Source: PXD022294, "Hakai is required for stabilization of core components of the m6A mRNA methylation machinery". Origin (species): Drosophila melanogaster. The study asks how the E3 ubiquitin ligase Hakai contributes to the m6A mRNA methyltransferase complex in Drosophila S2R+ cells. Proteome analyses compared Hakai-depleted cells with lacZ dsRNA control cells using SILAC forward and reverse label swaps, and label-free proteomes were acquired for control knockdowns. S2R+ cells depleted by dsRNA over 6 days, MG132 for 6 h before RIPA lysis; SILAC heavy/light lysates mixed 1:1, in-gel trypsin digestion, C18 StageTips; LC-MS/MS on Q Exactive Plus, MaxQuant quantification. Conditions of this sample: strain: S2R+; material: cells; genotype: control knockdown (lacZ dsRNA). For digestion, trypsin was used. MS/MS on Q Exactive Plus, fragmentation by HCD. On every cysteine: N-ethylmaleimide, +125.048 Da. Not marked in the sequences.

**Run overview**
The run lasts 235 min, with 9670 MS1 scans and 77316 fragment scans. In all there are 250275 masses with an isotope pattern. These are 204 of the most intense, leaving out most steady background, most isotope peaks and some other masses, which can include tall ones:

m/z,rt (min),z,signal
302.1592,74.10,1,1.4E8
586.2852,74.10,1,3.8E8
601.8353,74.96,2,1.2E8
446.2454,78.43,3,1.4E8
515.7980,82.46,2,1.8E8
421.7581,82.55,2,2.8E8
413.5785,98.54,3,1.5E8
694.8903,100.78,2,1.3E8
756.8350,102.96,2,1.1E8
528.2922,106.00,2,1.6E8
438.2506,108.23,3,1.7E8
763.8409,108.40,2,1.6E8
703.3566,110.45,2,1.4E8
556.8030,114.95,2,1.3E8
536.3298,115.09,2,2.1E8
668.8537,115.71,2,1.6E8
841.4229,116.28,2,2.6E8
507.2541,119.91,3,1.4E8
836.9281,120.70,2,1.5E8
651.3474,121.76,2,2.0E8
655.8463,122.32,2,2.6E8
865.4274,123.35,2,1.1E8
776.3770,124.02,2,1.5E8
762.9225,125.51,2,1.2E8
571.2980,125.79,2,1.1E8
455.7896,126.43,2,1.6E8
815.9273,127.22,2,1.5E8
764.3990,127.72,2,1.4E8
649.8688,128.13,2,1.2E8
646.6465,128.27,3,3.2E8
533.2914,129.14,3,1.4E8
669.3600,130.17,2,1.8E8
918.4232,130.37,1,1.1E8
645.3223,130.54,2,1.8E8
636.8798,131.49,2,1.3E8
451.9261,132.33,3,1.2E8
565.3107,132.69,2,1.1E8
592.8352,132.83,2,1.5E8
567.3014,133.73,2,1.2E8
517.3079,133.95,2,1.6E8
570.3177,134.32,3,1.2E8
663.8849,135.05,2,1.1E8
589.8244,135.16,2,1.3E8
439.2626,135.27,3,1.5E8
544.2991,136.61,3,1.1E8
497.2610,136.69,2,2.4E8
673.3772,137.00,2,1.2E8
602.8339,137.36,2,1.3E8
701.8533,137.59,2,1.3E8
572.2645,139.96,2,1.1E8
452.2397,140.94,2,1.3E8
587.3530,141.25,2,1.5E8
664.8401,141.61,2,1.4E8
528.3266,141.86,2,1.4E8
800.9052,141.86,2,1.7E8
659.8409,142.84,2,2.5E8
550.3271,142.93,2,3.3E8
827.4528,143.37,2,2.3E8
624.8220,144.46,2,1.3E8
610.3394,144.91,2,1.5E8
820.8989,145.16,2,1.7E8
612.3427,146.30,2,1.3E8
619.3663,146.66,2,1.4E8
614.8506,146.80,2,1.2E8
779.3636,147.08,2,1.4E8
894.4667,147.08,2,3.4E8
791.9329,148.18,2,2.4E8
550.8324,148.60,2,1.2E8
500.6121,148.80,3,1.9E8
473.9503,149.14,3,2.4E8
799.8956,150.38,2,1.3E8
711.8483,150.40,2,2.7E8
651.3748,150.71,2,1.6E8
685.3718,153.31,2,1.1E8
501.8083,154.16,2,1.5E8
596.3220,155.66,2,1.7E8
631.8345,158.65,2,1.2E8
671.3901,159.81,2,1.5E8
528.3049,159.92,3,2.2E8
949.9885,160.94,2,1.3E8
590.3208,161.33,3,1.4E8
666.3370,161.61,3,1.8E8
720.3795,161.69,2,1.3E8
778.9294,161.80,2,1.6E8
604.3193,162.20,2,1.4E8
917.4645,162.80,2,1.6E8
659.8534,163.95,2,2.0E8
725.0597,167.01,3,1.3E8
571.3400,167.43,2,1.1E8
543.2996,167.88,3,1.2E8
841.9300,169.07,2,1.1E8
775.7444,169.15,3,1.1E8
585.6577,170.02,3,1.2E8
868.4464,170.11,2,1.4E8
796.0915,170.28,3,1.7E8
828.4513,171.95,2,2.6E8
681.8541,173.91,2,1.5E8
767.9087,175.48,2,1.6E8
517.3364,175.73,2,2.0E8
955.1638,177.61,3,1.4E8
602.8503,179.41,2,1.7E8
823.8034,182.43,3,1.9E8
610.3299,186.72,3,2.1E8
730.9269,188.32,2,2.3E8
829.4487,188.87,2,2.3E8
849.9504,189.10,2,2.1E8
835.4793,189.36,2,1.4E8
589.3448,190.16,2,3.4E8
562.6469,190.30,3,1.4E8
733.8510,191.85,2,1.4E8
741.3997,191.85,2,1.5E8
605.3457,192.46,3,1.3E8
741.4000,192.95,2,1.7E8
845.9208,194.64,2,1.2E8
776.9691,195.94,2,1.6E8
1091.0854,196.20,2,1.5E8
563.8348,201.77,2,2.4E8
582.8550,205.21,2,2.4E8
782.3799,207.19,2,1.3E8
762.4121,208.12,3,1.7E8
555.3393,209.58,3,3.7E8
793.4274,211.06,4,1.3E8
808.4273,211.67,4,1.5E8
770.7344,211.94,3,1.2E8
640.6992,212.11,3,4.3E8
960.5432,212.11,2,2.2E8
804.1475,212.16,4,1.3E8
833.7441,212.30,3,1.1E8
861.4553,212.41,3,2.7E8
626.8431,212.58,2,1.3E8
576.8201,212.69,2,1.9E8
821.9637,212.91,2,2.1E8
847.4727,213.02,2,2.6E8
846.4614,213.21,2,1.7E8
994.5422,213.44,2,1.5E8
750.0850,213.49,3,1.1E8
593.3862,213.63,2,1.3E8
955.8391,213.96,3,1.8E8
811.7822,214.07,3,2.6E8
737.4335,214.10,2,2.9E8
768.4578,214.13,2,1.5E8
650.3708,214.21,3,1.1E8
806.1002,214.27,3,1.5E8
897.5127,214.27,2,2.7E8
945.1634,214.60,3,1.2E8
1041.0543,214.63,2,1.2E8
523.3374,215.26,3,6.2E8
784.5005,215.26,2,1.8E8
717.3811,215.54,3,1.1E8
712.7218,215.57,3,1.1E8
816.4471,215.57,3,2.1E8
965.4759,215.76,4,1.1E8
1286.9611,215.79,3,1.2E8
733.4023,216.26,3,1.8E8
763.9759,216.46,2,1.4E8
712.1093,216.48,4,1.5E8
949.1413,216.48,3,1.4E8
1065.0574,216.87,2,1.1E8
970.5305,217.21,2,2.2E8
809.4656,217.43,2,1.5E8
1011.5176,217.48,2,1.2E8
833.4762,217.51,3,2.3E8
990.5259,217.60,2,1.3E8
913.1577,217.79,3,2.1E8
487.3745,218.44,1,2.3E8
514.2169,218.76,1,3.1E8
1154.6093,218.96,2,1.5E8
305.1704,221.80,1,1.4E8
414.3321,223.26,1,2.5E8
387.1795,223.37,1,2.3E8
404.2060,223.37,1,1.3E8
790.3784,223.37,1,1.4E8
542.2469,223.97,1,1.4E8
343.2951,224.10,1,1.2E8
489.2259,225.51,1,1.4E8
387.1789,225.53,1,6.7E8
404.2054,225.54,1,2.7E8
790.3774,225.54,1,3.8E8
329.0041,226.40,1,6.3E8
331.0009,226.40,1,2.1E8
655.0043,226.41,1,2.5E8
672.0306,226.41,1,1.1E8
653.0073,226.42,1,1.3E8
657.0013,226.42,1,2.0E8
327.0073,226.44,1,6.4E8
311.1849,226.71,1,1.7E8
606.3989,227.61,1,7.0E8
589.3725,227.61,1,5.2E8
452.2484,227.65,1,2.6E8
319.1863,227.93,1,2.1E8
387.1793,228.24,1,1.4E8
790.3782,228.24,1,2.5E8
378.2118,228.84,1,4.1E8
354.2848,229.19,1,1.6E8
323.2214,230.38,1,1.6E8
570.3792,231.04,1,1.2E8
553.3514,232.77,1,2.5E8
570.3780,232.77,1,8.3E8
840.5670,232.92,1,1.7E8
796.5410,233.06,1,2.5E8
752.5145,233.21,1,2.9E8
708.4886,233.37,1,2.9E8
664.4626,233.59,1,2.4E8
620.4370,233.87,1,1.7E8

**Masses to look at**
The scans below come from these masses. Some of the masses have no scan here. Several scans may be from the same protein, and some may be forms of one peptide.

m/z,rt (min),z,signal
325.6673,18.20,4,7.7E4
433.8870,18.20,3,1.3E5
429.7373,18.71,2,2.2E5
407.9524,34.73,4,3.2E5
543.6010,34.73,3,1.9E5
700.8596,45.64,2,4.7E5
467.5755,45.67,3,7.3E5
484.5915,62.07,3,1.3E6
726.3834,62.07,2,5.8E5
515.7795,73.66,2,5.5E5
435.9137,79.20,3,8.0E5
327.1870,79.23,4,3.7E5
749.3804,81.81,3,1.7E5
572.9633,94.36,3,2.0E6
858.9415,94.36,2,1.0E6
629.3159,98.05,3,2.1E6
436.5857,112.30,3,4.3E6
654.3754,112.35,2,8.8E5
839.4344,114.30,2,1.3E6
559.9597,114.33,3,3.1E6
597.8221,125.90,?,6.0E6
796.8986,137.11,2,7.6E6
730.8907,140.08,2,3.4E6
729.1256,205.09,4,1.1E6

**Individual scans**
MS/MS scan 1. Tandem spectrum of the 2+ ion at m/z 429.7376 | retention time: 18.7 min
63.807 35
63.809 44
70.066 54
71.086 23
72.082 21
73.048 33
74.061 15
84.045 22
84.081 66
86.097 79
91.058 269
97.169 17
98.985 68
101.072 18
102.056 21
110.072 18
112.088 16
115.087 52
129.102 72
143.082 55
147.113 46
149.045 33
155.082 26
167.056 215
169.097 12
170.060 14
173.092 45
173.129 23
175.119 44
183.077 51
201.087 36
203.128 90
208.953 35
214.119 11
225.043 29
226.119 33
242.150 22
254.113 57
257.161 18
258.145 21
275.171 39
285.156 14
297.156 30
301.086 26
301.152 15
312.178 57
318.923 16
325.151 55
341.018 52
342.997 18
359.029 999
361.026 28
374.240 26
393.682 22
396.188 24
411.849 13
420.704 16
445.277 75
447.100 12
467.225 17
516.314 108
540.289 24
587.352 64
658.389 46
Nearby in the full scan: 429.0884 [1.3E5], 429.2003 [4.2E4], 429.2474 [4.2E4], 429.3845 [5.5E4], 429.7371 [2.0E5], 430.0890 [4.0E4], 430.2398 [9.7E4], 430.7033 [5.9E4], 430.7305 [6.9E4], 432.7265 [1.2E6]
Call: EAAAAAVQK - high, 99%
Source protein: Liprin-alpha, isoform E (Liprin-alpha, M9PCD4)
Ion assignments:
72.082  imm V
84.045  imm E-H2O
84.081  imm K-NH3
101.072  imm Q
102.056  a(1)
129.102  y(1)-H2O
147.113  y(1)
173.092  a(2)
183.077  b(2)-H2O
201.087  b(2)
214.119  internal-AAA
242.150  internal-AAV
254.113  b(3)-H2O
257.161  y(2)-H2O
258.145  y(2)-NH3
275.171  y(2)
285.156  internal-AAAA
325.151  b(4)-H2O
374.240  y(3)
396.188  b(5)-H2O
445.277  y(4)
467.225  b(6)-H2O
516.314  y(5)
587.352  y(6)
658.389  y(7)

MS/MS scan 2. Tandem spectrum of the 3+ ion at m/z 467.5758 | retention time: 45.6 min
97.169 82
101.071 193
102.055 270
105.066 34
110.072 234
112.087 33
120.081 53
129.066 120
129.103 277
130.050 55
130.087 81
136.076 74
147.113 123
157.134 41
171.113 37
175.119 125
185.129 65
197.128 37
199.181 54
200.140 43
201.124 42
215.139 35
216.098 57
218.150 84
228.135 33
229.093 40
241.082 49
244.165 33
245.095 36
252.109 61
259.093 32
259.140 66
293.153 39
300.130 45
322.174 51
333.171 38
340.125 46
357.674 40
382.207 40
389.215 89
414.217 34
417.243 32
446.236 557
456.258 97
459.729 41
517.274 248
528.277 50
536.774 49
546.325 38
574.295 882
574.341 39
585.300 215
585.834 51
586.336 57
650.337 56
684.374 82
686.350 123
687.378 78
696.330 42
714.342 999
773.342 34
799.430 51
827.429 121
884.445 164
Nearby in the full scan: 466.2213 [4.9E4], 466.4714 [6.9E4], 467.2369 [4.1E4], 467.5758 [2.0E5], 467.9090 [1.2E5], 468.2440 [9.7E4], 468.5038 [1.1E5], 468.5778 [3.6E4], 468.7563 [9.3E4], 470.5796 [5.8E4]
Call: ARVEEELGAGGNAK - high, 99%
Source protein: Moesin/ezrin/radixin homolog 1 (yrt, Q9VFU8)
Ion assignments:
101.071  internal-GA-CO
102.055  imm E
112.087  imm R-NH3
129.066  internal-GA
129.103  y(1)-H2O
130.087  y(1)-NH3
147.113  y(1)
171.113  internal-LG
200.140  y(2)-H2O
201.124  y(2)-NH3
218.150  y(2)
229.093  internal-GGN
241.082  internal-EE-H2O
259.093  internal-EE
259.140  y(6)^2
293.153  b(5)^2
300.130  internal-AGGN
357.674  b(6)^2
389.215  y(4)
414.217  b(7)^2
446.236  y(5)
456.258  b(4)
517.274  y(6)
574.295  y(7)
585.300  b(5)
686.350  a(6)
687.378  y(8)
696.330  b(6)-H2O
714.342  b(6)
799.430  a(7)
827.429  b(7)
884.445  b(8)

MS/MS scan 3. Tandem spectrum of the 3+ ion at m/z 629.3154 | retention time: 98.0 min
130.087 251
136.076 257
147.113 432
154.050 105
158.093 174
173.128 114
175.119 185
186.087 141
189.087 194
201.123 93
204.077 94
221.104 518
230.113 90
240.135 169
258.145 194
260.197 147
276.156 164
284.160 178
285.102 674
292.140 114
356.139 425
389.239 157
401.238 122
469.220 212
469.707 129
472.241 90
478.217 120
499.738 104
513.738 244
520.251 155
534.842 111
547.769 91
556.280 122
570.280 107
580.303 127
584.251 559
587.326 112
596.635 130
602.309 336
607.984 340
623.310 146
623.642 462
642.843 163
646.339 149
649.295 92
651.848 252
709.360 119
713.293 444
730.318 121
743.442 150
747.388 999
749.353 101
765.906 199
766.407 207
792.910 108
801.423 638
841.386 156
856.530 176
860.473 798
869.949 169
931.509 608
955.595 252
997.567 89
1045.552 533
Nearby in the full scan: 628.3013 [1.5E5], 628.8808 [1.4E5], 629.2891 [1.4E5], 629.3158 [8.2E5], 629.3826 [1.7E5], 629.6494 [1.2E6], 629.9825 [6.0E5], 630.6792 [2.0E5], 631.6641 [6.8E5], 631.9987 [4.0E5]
Call: M(ox)HALDEKNALTQELEK - high, 99%
Source protein: Liprin-alpha, isoform E (Liprin-alpha, M9PCD4)
Ion assignments:
130.087  y(1)-NH3
147.113  y(1)
158.093  internal-NA-CO
186.087  internal-NA
221.104  b(2)-CH4SO
230.113  internal-TQ
258.145  y(2)-H2O
276.156  y(2)
285.102  b(2)
292.140  b(3)-CH4SO
356.139  b(3)
389.239  y(3)
469.220  b(4)
469.707  b(8)-NH3^2
472.241  internal-LTQE
478.217  b(8)^2
513.738  b(9)^2
520.251  b(5)-CH4SO
570.280  b(10)^2
580.303  y(15)^3
584.251  b(5)
587.326  y(10)^2
607.984  precursor-CH4SO^3
623.310  precursor-H2O^3
623.642  precursor-NH3^3
642.843  y(11)-H2O^2
646.339  y(5)
649.295  b(6)-CH4SO
651.848  y(11)^2
709.360  y(12)^2
713.293  b(6)
747.388  y(6)
749.353  b(13)^2
765.906  y(13)^2
766.407  y(13)^2 iso1
792.910  y(14)-NH3^2
801.423  y(14)^2
841.386  b(7)
860.473  y(7)
869.949  y(15)^2
931.509  y(8)
1045.552  y(9)

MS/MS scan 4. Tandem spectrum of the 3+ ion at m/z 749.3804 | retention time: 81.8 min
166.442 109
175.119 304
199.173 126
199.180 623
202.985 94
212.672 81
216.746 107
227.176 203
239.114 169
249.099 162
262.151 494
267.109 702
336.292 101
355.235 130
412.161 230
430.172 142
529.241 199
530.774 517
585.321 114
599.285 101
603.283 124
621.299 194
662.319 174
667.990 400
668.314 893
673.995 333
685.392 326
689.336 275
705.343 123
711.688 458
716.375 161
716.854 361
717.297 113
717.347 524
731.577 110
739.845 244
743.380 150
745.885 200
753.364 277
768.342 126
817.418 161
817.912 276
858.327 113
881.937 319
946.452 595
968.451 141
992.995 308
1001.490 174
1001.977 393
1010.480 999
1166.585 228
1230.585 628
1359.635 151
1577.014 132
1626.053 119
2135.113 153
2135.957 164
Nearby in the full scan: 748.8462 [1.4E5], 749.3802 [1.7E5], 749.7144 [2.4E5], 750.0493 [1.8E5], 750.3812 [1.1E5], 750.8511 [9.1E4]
Call: LIQEEKQSTEARAEELESR - high, 99%
Source protein: Liprin-alpha, isoform E (Liprin-alpha, M9PCD4)
Ion assignments:
175.119  y(1)
199.180  a(2)
227.176  b(2)
262.151  y(2)
355.235  b(3)
530.774  y(9)^2
673.995  y(17)^3
689.336  y(12)^2
711.688  y(18)^3
743.380  precursor-H2O^3
753.364  y(13)^2
817.418  y(14)^2
881.937  y(15)^2
946.452  y(16)^2
992.995  b(17)^2
1001.977  y(17)-NH3^2
1010.480  y(17)^2

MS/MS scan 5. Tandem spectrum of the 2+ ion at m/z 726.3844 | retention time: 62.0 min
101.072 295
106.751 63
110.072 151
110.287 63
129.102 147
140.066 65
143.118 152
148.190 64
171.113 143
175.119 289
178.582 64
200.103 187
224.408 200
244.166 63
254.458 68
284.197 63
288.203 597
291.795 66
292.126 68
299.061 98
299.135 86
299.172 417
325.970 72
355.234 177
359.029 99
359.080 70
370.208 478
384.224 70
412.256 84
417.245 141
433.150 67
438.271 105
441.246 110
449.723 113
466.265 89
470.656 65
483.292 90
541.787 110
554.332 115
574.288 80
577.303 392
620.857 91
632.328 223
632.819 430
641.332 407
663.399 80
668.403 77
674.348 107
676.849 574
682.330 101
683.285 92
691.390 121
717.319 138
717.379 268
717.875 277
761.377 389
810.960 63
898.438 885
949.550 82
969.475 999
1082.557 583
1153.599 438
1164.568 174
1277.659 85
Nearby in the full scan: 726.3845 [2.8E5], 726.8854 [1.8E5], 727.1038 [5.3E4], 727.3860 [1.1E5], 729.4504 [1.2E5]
Call: VAQALAHSQEELR - high, 99%
Source protein: Liprin-alpha, isoform E (Liprin-alpha, M9PCD4)
Ion assignments:
101.072  imm Q
110.072  imm H
143.118  a(2)
171.113  b(2)
175.119  y(1)
200.103  internal-AQ
288.203  y(2)
299.172  b(3)
370.208  b(4)
384.224  internal-AQAL
417.245  y(3)
449.723  y(7)^2
466.265  b(5)-NH3
483.292  b(5)
541.787  y(9)^2
554.332  b(6)
577.303  y(10)^2
632.328  y(11)-H2O^2
632.819  y(11)-NH3^2
641.332  y(11)^2
663.399  a(7)
674.348  y(5)
676.849  y(12)^2
691.390  b(7)
717.379  precursor-H2O^2
717.875  precursor-NH3^2
761.377  y(6)
898.438  y(7)
969.475  y(8)
1082.557  y(9)
1153.599  y(10)
1164.568  b(11)
1277.659  b(12)

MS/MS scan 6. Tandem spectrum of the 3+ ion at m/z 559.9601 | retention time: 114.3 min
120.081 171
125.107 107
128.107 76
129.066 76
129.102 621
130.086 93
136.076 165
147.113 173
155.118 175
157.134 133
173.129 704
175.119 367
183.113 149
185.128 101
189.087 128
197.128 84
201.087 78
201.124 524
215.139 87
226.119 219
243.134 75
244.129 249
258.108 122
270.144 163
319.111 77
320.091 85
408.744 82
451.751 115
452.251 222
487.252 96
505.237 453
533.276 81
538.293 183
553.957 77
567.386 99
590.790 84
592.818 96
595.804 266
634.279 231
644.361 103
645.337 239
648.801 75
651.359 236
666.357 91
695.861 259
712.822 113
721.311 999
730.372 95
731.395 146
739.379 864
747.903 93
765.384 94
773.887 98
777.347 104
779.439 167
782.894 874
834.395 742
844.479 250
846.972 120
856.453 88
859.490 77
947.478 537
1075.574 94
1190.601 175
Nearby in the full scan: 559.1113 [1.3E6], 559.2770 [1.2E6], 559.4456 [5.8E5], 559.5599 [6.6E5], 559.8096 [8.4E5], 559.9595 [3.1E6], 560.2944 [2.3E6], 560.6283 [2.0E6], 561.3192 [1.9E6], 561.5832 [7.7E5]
Call: LSSTVDKLLSESNER - high, 99%
Source protein: Liprin-alpha, isoform E (Liprin-alpha, M9PCD4)
Ion assignments:
173.129  a(2)
175.119  y(1)
183.113  b(2)-H2O
189.087  internal-ST
201.124  b(2)
244.129  internal-DK
270.144  b(3)-H2O
505.237  y(4)
538.293  y(9)^2
553.957  precursor-H2O^3
595.804  y(10)^2
634.279  y(5)
645.337  y(11)^2
695.861  y(12)^2
721.311  y(6)
730.372  y(13)-H2O^2
731.395  b(7)
739.379  y(13)^2
773.887  y(14)-H2O^2
782.894  y(14)^2
834.395  y(7)
844.479  b(8)
947.478  y(8)
1075.574  y(9)
1190.601  y(10)

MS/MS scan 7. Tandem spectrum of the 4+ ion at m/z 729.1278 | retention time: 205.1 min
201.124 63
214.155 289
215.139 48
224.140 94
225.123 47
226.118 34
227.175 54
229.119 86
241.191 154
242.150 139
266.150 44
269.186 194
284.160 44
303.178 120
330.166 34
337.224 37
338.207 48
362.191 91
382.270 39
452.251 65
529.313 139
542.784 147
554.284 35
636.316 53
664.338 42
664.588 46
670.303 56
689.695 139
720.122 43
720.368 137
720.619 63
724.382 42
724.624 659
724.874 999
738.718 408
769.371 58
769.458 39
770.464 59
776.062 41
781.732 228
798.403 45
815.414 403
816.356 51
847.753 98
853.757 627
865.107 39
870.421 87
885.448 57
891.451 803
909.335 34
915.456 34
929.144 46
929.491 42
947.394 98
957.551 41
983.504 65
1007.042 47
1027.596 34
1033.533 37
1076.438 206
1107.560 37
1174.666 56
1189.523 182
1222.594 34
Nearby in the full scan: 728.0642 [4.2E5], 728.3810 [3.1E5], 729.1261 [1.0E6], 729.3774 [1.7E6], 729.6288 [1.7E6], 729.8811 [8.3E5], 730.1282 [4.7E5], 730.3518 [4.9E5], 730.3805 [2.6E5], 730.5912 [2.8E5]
Call: QILDTEFNNLLQIATDRRPENEQR - fairly high, 90%
Source protein: Liprin-alpha, isoform E (Liprin-alpha, M9PCD4)
Ion assignments:
201.124  internal-LD-CO
214.155  a(2)
224.140  b(2)-H2O
225.123  b(2)-NH3
227.175  internal-IL
229.119  internal-LD
242.150  b(2)
303.178  y(2)
330.166  internal-LDT
337.224  b(3)-H2O
338.207  b(3)-NH3
362.191  y(8)^3
452.251  b(4)-H2O
542.784  y(8)^2
554.284  b(5)-NH3
689.695  y(17)^3
724.624  precursor-H2O^4
724.874  precursor-NH3^4
738.718  y(18)^3
781.732  y(19)^3
798.403  y(13)-NH3^2
815.414  y(20)^3
853.757  y(21)^3
891.451  y(22)^3
929.144  y(23)^3

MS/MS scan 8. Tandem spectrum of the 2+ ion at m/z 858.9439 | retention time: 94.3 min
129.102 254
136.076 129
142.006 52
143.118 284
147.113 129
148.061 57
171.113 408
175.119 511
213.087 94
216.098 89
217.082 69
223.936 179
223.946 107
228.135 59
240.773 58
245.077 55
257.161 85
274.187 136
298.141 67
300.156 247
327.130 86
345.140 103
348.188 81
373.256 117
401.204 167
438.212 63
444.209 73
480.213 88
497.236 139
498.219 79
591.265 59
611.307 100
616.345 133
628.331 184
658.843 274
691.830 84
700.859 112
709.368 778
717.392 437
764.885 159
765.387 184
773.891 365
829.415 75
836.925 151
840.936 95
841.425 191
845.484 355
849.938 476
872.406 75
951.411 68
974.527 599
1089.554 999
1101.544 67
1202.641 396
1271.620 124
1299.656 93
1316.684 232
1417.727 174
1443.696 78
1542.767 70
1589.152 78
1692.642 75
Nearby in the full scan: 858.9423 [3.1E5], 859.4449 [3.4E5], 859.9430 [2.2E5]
Call: GLETNLDEKTNEVVR - high, 99%
Source protein: Liprin-alpha, isoform E (Liprin-alpha, M9PCD4)
Ion assignments:
143.118  a(2)
171.113  b(2)
175.119  y(1)
216.098  internal-TN
217.082  internal-DE-CO
228.135  internal-NL
245.077  internal-DE
257.161  y(2)-NH3
274.187  y(2)
300.156  b(3)
327.130  internal-ETN-H2O
345.140  internal-ETN
373.256  y(3)
401.204  b(4)
444.209  internal-TNLD
497.236  b(5)-H2O
498.219  b(5)-NH3
611.307  b(6)-NH3
616.345  y(5)
628.331  b(6)
658.843  y(11)^2
700.859  y(12)-NH3^2
709.368  y(12)^2
717.392  y(6)
764.885  y(13)-H2O^2
765.387  y(13)-H2O^2 iso1
773.891  y(13)^2
845.484  y(7)
849.938  precursor-H2O^2
872.406  b(8)
974.527  y(8)
1089.554  y(9)
1101.544  b(10)
1202.641  y(10)
1299.656  y(11)-NH3
1316.684  y(11)
1417.727  y(12)
1443.696  b(13)
1542.767  b(14)

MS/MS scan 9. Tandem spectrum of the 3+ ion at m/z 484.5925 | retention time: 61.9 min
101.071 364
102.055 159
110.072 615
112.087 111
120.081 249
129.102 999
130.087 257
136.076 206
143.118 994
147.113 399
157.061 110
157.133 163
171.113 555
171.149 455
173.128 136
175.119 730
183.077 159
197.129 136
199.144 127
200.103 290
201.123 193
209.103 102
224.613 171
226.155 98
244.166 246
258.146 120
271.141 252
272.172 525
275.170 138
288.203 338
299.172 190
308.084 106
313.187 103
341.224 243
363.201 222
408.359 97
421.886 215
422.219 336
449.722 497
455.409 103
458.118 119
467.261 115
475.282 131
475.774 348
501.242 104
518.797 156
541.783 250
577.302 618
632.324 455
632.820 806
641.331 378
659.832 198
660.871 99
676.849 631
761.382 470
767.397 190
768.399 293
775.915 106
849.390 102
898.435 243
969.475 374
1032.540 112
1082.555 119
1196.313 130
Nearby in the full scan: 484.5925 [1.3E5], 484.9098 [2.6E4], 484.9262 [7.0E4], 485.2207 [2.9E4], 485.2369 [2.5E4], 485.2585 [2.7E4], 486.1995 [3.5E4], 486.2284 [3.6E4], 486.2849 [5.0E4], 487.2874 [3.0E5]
The same neutral mass as scan 5, at another charge and at about the same time. Shared peaks include scan 5's y(7), y(7)^2, y(8), y(9), y(9)^2, y(10)^2, y(11)^2 and y(12)^2.
Call: VAQALAHSQEELR - high, 99%
Source protein: Liprin-alpha, isoform E (Liprin-alpha, M9PCD4)
Ion assignments:
101.071  imm Q
102.055  imm E
110.072  imm H
112.087  imm R-NH3
143.118  a(2)
171.113  b(2)
175.119  y(1)
200.103  internal-AQ
209.103  internal-AH
271.141  internal-AQA
288.203  y(2)
299.172  b(3)
313.187  internal-QAL
449.722  y(7)^2
541.783  y(9)^2
577.302  y(10)^2
632.324  y(11)-H2O^2
632.820  y(11)-NH3^2
641.331  y(11)^2
676.849  y(12)^2
761.382  y(6)
898.435  y(7)
969.475  y(8)
1082.555  y(9)

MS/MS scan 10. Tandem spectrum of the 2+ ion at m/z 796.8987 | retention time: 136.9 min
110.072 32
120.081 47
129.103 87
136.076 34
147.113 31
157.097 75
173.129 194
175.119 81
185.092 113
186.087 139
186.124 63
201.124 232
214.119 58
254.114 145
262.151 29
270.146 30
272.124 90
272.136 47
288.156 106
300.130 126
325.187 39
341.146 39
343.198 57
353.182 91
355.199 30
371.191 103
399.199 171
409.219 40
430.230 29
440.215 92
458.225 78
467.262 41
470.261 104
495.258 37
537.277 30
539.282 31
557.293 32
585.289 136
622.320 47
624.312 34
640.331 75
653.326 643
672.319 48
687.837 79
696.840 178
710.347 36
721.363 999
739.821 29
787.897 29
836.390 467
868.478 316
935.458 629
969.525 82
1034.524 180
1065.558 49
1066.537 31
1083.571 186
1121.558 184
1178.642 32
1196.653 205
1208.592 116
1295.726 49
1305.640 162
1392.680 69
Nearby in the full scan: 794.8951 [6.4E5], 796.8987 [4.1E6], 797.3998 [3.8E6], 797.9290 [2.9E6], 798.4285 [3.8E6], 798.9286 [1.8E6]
Call: SLSPSSVVDPSGAFSR - high, 99%
Source protein: Liprin-alpha, isoform E (Liprin-alpha, M9PCD4)
Ion assignments:
120.081  imm F
157.097  internal-SP-CO
173.129  a(2)
175.119  y(1)
185.092  internal-SP
201.124  b(2)
254.114  internal-SPS-H2O
262.151  y(2)
270.146  b(3)-H2O
272.124  internal-SPS
288.156  b(3)
371.191  internal-PSSV
409.219  y(3)
470.261  internal-PSSVV
537.277  y(5)
585.289  internal-PSSVVD
624.312  y(6)
640.331  b(7)-H2O
653.326  y(13)^2
687.837  y(14)-H2O^2
696.840  y(14)^2
721.363  y(7)
787.897  precursor-H2O^2
836.390  y(8)
935.458  y(9)
1034.524  y(10)
1121.558  y(11)
1208.592  y(12)
1305.640  y(13)
1392.680  y(14)

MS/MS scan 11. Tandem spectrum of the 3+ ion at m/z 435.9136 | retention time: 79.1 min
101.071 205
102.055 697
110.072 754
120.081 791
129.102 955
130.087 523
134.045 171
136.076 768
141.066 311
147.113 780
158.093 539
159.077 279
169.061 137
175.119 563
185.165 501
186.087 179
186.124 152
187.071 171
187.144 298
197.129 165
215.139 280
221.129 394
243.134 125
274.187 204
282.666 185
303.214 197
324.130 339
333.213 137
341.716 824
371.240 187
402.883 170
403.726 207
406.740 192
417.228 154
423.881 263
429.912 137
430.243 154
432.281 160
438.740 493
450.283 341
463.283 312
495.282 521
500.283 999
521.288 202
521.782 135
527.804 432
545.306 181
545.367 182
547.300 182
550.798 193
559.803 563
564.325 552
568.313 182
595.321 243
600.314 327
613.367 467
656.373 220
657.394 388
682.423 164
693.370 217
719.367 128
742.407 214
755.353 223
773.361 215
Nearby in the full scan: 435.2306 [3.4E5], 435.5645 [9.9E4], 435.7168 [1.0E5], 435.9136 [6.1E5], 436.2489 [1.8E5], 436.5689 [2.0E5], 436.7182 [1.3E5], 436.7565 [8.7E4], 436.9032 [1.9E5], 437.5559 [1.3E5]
Call: TRLEIENFKR - high, 99%
Source protein: Liprin-alpha, isoform E (Liprin-alpha, M9PCD4)
Ion assignments:
102.055  imm E
120.081  imm F
158.093  y(1)-NH3
175.119  y(1)
186.124  b(3)^2
282.666  y(4)^2
303.214  y(2)
371.240  b(3)
403.726  y(6)^2
429.912  precursor-H2O^3
430.243  precursor-NH3^3
450.283  y(3)
500.283  b(4)
547.300  y(4)-NH3
564.325  y(4)
613.367  b(5)
693.370  y(5)
742.407  b(6)

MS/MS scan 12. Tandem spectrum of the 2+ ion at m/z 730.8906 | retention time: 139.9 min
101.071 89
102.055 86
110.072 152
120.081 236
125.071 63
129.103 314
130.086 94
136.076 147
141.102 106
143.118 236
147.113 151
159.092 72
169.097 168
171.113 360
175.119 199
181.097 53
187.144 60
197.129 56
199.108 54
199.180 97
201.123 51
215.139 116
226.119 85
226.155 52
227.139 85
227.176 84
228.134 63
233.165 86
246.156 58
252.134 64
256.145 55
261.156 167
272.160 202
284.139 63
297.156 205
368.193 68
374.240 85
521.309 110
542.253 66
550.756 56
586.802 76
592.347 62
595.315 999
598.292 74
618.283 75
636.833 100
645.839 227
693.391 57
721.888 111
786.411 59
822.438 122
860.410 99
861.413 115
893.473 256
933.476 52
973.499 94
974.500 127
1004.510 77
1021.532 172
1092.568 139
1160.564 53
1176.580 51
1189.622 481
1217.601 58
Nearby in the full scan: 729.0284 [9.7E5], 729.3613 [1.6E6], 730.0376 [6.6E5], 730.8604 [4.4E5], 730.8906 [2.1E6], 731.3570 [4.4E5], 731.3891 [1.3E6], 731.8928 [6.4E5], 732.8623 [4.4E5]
Call: GLTPAQAETAFLNK - high, 99%
Source protein: Moesin/ezrin/radixin homolog 1 (yrt, Q9VFU8)
Ion assignments:
101.071  imm Q
102.055  imm E
120.081  imm F
129.103  y(1)-H2O
130.086  y(1)-NH3
141.102  internal-PA-CO
143.118  a(2)
147.113  y(1)
169.097  internal-PA
171.113  b(2)
181.097  internal-TP-H2O
187.144  internal-LT-CO
197.129  internal-LT-H2O
199.108  internal-TP
215.139  internal-LT
228.134  internal-LN
261.156  y(2)
272.160  b(3)
297.156  internal-PAQ
368.193  internal-PAQA
374.240  y(3)
521.309  y(4)
586.802  y(11)-NH3^2
592.347  y(5)
595.315  y(11)^2
636.833  y(12)-H2O^2
645.839  y(12)^2
693.391  y(6)
721.888  precursor-H2O^2
822.438  y(7)
893.473  y(8)
1004.510  y(9)-NH3
1021.532  y(9)
1092.568  y(10)
1189.622  y(11)

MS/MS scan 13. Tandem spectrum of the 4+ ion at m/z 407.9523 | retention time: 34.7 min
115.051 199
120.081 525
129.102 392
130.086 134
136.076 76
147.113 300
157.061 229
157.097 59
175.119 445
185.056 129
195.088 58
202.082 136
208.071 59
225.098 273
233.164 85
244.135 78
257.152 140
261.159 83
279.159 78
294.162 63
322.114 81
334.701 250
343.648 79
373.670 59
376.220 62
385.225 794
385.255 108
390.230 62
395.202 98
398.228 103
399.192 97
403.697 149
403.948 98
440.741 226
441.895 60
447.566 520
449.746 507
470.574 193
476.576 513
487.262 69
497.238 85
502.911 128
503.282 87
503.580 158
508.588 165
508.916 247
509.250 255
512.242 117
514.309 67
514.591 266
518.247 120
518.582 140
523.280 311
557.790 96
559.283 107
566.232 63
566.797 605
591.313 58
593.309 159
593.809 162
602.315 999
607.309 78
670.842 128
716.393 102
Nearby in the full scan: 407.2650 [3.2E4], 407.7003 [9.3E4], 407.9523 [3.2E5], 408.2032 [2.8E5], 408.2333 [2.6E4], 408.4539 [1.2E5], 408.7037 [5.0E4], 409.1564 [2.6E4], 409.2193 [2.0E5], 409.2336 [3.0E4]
Call: SNSHASFETHSLRR - high, 99%
Source protein: Liprin-alpha, isoform E (Liprin-alpha, M9PCD4)
Ion assignments:
120.081  imm F
175.119  y(1)
185.056  b(2)-NH3
202.082  b(2)
225.098  internal-SH
257.152  y(6)^3
334.701  y(5)^2
376.220  y(6)-H2O^2
385.225  y(6)^2
403.697  precursor-NH3^4
403.948  precursor-NH3^4 iso1
440.741  y(7)-H2O^2
447.566  y(11)^3
449.746  y(7)^2
476.576  y(12)^3
514.309  y(4)-NH3
514.591  y(13)^3
523.280  y(8)^2
557.790  y(9)-H2O^2
566.232  b(6)-H2O
566.797  y(9)^2
593.309  y(10)-H2O^2
593.809  y(10)-H2O^2 iso1
602.315  y(10)^2
670.842  y(11)^2

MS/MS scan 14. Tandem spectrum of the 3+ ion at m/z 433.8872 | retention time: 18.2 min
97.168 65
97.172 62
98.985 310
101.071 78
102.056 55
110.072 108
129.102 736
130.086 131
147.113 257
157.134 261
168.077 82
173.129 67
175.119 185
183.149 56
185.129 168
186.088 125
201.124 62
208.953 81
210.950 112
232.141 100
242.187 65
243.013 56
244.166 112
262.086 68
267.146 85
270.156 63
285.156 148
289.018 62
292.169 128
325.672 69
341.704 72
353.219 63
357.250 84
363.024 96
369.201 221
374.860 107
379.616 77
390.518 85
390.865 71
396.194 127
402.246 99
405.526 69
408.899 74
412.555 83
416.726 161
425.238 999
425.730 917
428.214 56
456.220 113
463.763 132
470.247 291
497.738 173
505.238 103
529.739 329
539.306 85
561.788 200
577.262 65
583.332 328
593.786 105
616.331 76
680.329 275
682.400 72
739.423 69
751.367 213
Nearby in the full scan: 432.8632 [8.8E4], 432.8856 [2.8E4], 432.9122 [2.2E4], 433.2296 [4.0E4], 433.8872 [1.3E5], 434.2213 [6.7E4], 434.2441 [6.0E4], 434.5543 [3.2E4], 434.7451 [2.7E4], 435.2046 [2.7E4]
Call: LKM(ox)NEEHNLR - fairly high, 90%
Source protein: Liprin-alpha, isoform E (Liprin-alpha, M9PCD4)
Ion assignments:
102.056  imm E
110.072  imm H
175.119  y(1)
242.187  b(2)
270.156  y(4)^2
325.672  y(5)-H2O^2
396.194  y(9)^3
402.246  y(3)
412.555  precursor-CH4SO^3
428.214  precursor-NH3^3
456.220  y(7)^2
497.738  y(8)-CH4SO^2
529.739  y(8)^2
539.306  y(4)
561.788  y(9)-CH4SO^2
593.786  y(9)^2
Probable co-eluting peptide: QGVLTHGR/2 at m/z 434.24, with b(2) 186.088, y(2) 232.141, b(3) 285.156, y(3) 369.201, y(4) 470.247, y(5) 583.332, y(6) 682.400, y(7) 739.423

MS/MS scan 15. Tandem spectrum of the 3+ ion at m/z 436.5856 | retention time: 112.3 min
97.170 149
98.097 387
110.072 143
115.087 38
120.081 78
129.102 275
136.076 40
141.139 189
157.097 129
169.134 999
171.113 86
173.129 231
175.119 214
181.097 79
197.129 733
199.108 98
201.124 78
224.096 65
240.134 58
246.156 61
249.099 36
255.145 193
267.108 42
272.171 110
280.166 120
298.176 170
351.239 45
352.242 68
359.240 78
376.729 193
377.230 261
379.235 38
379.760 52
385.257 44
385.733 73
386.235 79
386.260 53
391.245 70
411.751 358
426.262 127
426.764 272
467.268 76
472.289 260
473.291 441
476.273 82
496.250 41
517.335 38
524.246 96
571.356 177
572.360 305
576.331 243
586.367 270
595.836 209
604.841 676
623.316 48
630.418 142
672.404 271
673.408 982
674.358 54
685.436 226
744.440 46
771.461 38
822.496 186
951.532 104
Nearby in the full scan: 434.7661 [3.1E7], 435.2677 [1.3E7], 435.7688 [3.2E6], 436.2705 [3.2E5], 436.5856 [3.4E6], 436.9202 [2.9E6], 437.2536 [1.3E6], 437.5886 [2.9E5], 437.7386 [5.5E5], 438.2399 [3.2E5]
Call: VGSLEHVNLLAR - high, 98%
Source protein: Liprin-alpha, isoform E (Liprin-alpha, M9PCD4)
Ion assignments:
110.072  imm H
129.102  a(2)
157.097  b(2)
175.119  y(1)
246.156  y(2)
359.240  y(3)
411.751  y(7)^2
467.268  y(8)-H2O^2
476.273  y(8)^2
576.331  y(10)^2
586.367  y(5)
595.836  y(11)-H2O^2
604.841  y(11)^2
623.316  b(6)
685.436  y(6)
822.496  y(7)
951.532  y(8)

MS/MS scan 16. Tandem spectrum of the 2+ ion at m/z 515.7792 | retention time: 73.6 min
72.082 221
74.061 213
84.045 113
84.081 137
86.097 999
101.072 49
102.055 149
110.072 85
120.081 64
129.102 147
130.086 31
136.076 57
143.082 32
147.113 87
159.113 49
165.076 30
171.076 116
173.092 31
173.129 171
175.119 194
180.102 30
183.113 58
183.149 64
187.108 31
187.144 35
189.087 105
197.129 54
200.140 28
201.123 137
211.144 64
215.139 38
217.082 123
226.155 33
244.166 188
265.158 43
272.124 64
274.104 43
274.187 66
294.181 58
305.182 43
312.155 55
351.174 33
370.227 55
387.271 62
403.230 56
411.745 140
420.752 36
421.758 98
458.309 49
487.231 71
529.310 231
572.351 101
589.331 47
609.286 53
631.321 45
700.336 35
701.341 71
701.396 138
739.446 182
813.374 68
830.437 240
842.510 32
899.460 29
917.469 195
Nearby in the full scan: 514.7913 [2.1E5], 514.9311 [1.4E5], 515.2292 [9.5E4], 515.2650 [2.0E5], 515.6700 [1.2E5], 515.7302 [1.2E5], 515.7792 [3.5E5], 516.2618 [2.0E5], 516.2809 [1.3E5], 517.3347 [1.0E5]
Call: LSEENALVR - high, 99%
Source protein: Liprin-alpha, isoform E (Liprin-alpha, M9PCD4)
Ion assignments:
72.082  imm V
84.045  imm E-H2O
86.097  imm L/I
102.055  imm E
173.129  a(2)
175.119  y(1)
183.113  b(2)-H2O
189.087  internal-SE-CO
201.123  b(2)
217.082  internal-SE
274.187  y(2)
312.155  b(3)-H2O
387.271  y(3)
458.309  y(4)
572.351  y(5)
701.396  y(6)
830.437  y(7)
899.460  y(8)-H2O
917.469  y(8)

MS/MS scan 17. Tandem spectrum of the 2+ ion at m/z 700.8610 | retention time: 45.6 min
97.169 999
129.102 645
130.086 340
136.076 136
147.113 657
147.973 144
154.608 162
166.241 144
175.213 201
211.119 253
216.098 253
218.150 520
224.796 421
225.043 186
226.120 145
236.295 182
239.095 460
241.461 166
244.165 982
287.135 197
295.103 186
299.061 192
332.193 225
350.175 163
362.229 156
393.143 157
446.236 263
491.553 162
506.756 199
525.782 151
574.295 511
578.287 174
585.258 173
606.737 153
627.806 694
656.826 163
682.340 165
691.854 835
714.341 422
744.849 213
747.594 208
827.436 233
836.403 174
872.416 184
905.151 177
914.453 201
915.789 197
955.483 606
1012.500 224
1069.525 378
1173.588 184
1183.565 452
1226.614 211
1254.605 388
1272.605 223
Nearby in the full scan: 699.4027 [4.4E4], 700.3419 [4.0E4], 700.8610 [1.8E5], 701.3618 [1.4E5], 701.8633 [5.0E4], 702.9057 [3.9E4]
The same neutral mass as scan 2, in a different charge state and at about the same time. Shared peaks include that scan's b(6), y(1), y(2), y(5) and y(7).
Call: ARVEEELGAGGNAK - high, 99%
Source protein: Moesin/ezrin/radixin homolog 1 (yrt, Q9VFU8)
Ion assignments:
129.102  y(1)-H2O
130.086  y(1)-NH3
147.113  y(1)
211.119  b(2)-NH3
218.150  y(2)
332.193  y(3)
446.236  y(5)
506.756  b(10)^2
574.295  y(7)
578.287  y(12)-H2O^2
627.806  b(13)^2
656.826  y(13)-NH3^2
691.854  precursor-H2O^2
714.341  b(6)
955.483  b(9)
1012.500  b(10)
1069.525  b(11)
1183.565  b(12)
1226.614  a(13)
1254.605  b(13)

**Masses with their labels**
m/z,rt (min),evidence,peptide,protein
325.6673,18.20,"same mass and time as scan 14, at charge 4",LKM(ox)NEEHNLR,Liprin-alpha
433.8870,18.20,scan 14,LKM(ox)NEEHNLR,Liprin-alpha
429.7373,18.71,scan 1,EAAAAAVQK,Liprin-alpha
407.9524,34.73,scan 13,SNSHASFETHSLRR,Liprin-alpha
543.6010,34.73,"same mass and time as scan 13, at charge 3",SNSHASFETHSLRR,Liprin-alpha
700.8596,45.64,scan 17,ARVEEELGAGGNAK,yrt
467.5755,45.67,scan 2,ARVEEELGAGGNAK,yrt
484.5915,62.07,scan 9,VAQALAHSQEELR,Liprin-alpha
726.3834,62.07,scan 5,VAQALAHSQEELR,Liprin-alpha
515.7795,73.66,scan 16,LSEENALVR,Liprin-alpha
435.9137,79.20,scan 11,TRLEIENFKR,Liprin-alpha
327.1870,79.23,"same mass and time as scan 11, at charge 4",TRLEIENFKR,Liprin-alpha
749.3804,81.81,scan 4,LIQEEKQSTEARAEELESR,Liprin-alpha
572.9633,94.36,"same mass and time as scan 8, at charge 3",GLETNLDEKTNEVVR,Liprin-alpha
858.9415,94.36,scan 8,GLETNLDEKTNEVVR,Liprin-alpha
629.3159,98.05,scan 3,M(ox)HALDEKNALTQELEK,Liprin-alpha
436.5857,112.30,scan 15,VGSLEHVNLLAR,Liprin-alpha
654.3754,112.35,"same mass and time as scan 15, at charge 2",VGSLEHVNLLAR,Liprin-alpha
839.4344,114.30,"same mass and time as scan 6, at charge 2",LSSTVDKLLSESNER,Liprin-alpha
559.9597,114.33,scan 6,LSSTVDKLLSESNER,Liprin-alpha
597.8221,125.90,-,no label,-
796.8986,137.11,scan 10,SLSPSSVVDPSGAFSR,Liprin-alpha
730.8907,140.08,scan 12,GLTPAQAETAFLNK,yrt
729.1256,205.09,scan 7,QILDTEFNNLLQIATDRRPENEQR,Liprin-alpha

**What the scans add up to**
- Scans 1, 3, 4, 5, 6, 7, 8, 9, 10, 11, 13, 14, 15 and 16: 13 peptides of Liprin-alpha, isoform E (Liprin-alpha, M9PCD4). These scans cover residues 422-436, 441-465, 474-489, 511-520, 540-569, 575-583, 654-684, 758-770, 835-843 and 1175-1198 of its 1214 residues.
- Scans 2, 12 and 17: 2 peptides of Moesin/ezrin/radixin homolog 1 (yrt, Q9VFU8). These scans cover residues 225-238 and 677-690 of its 972 residues.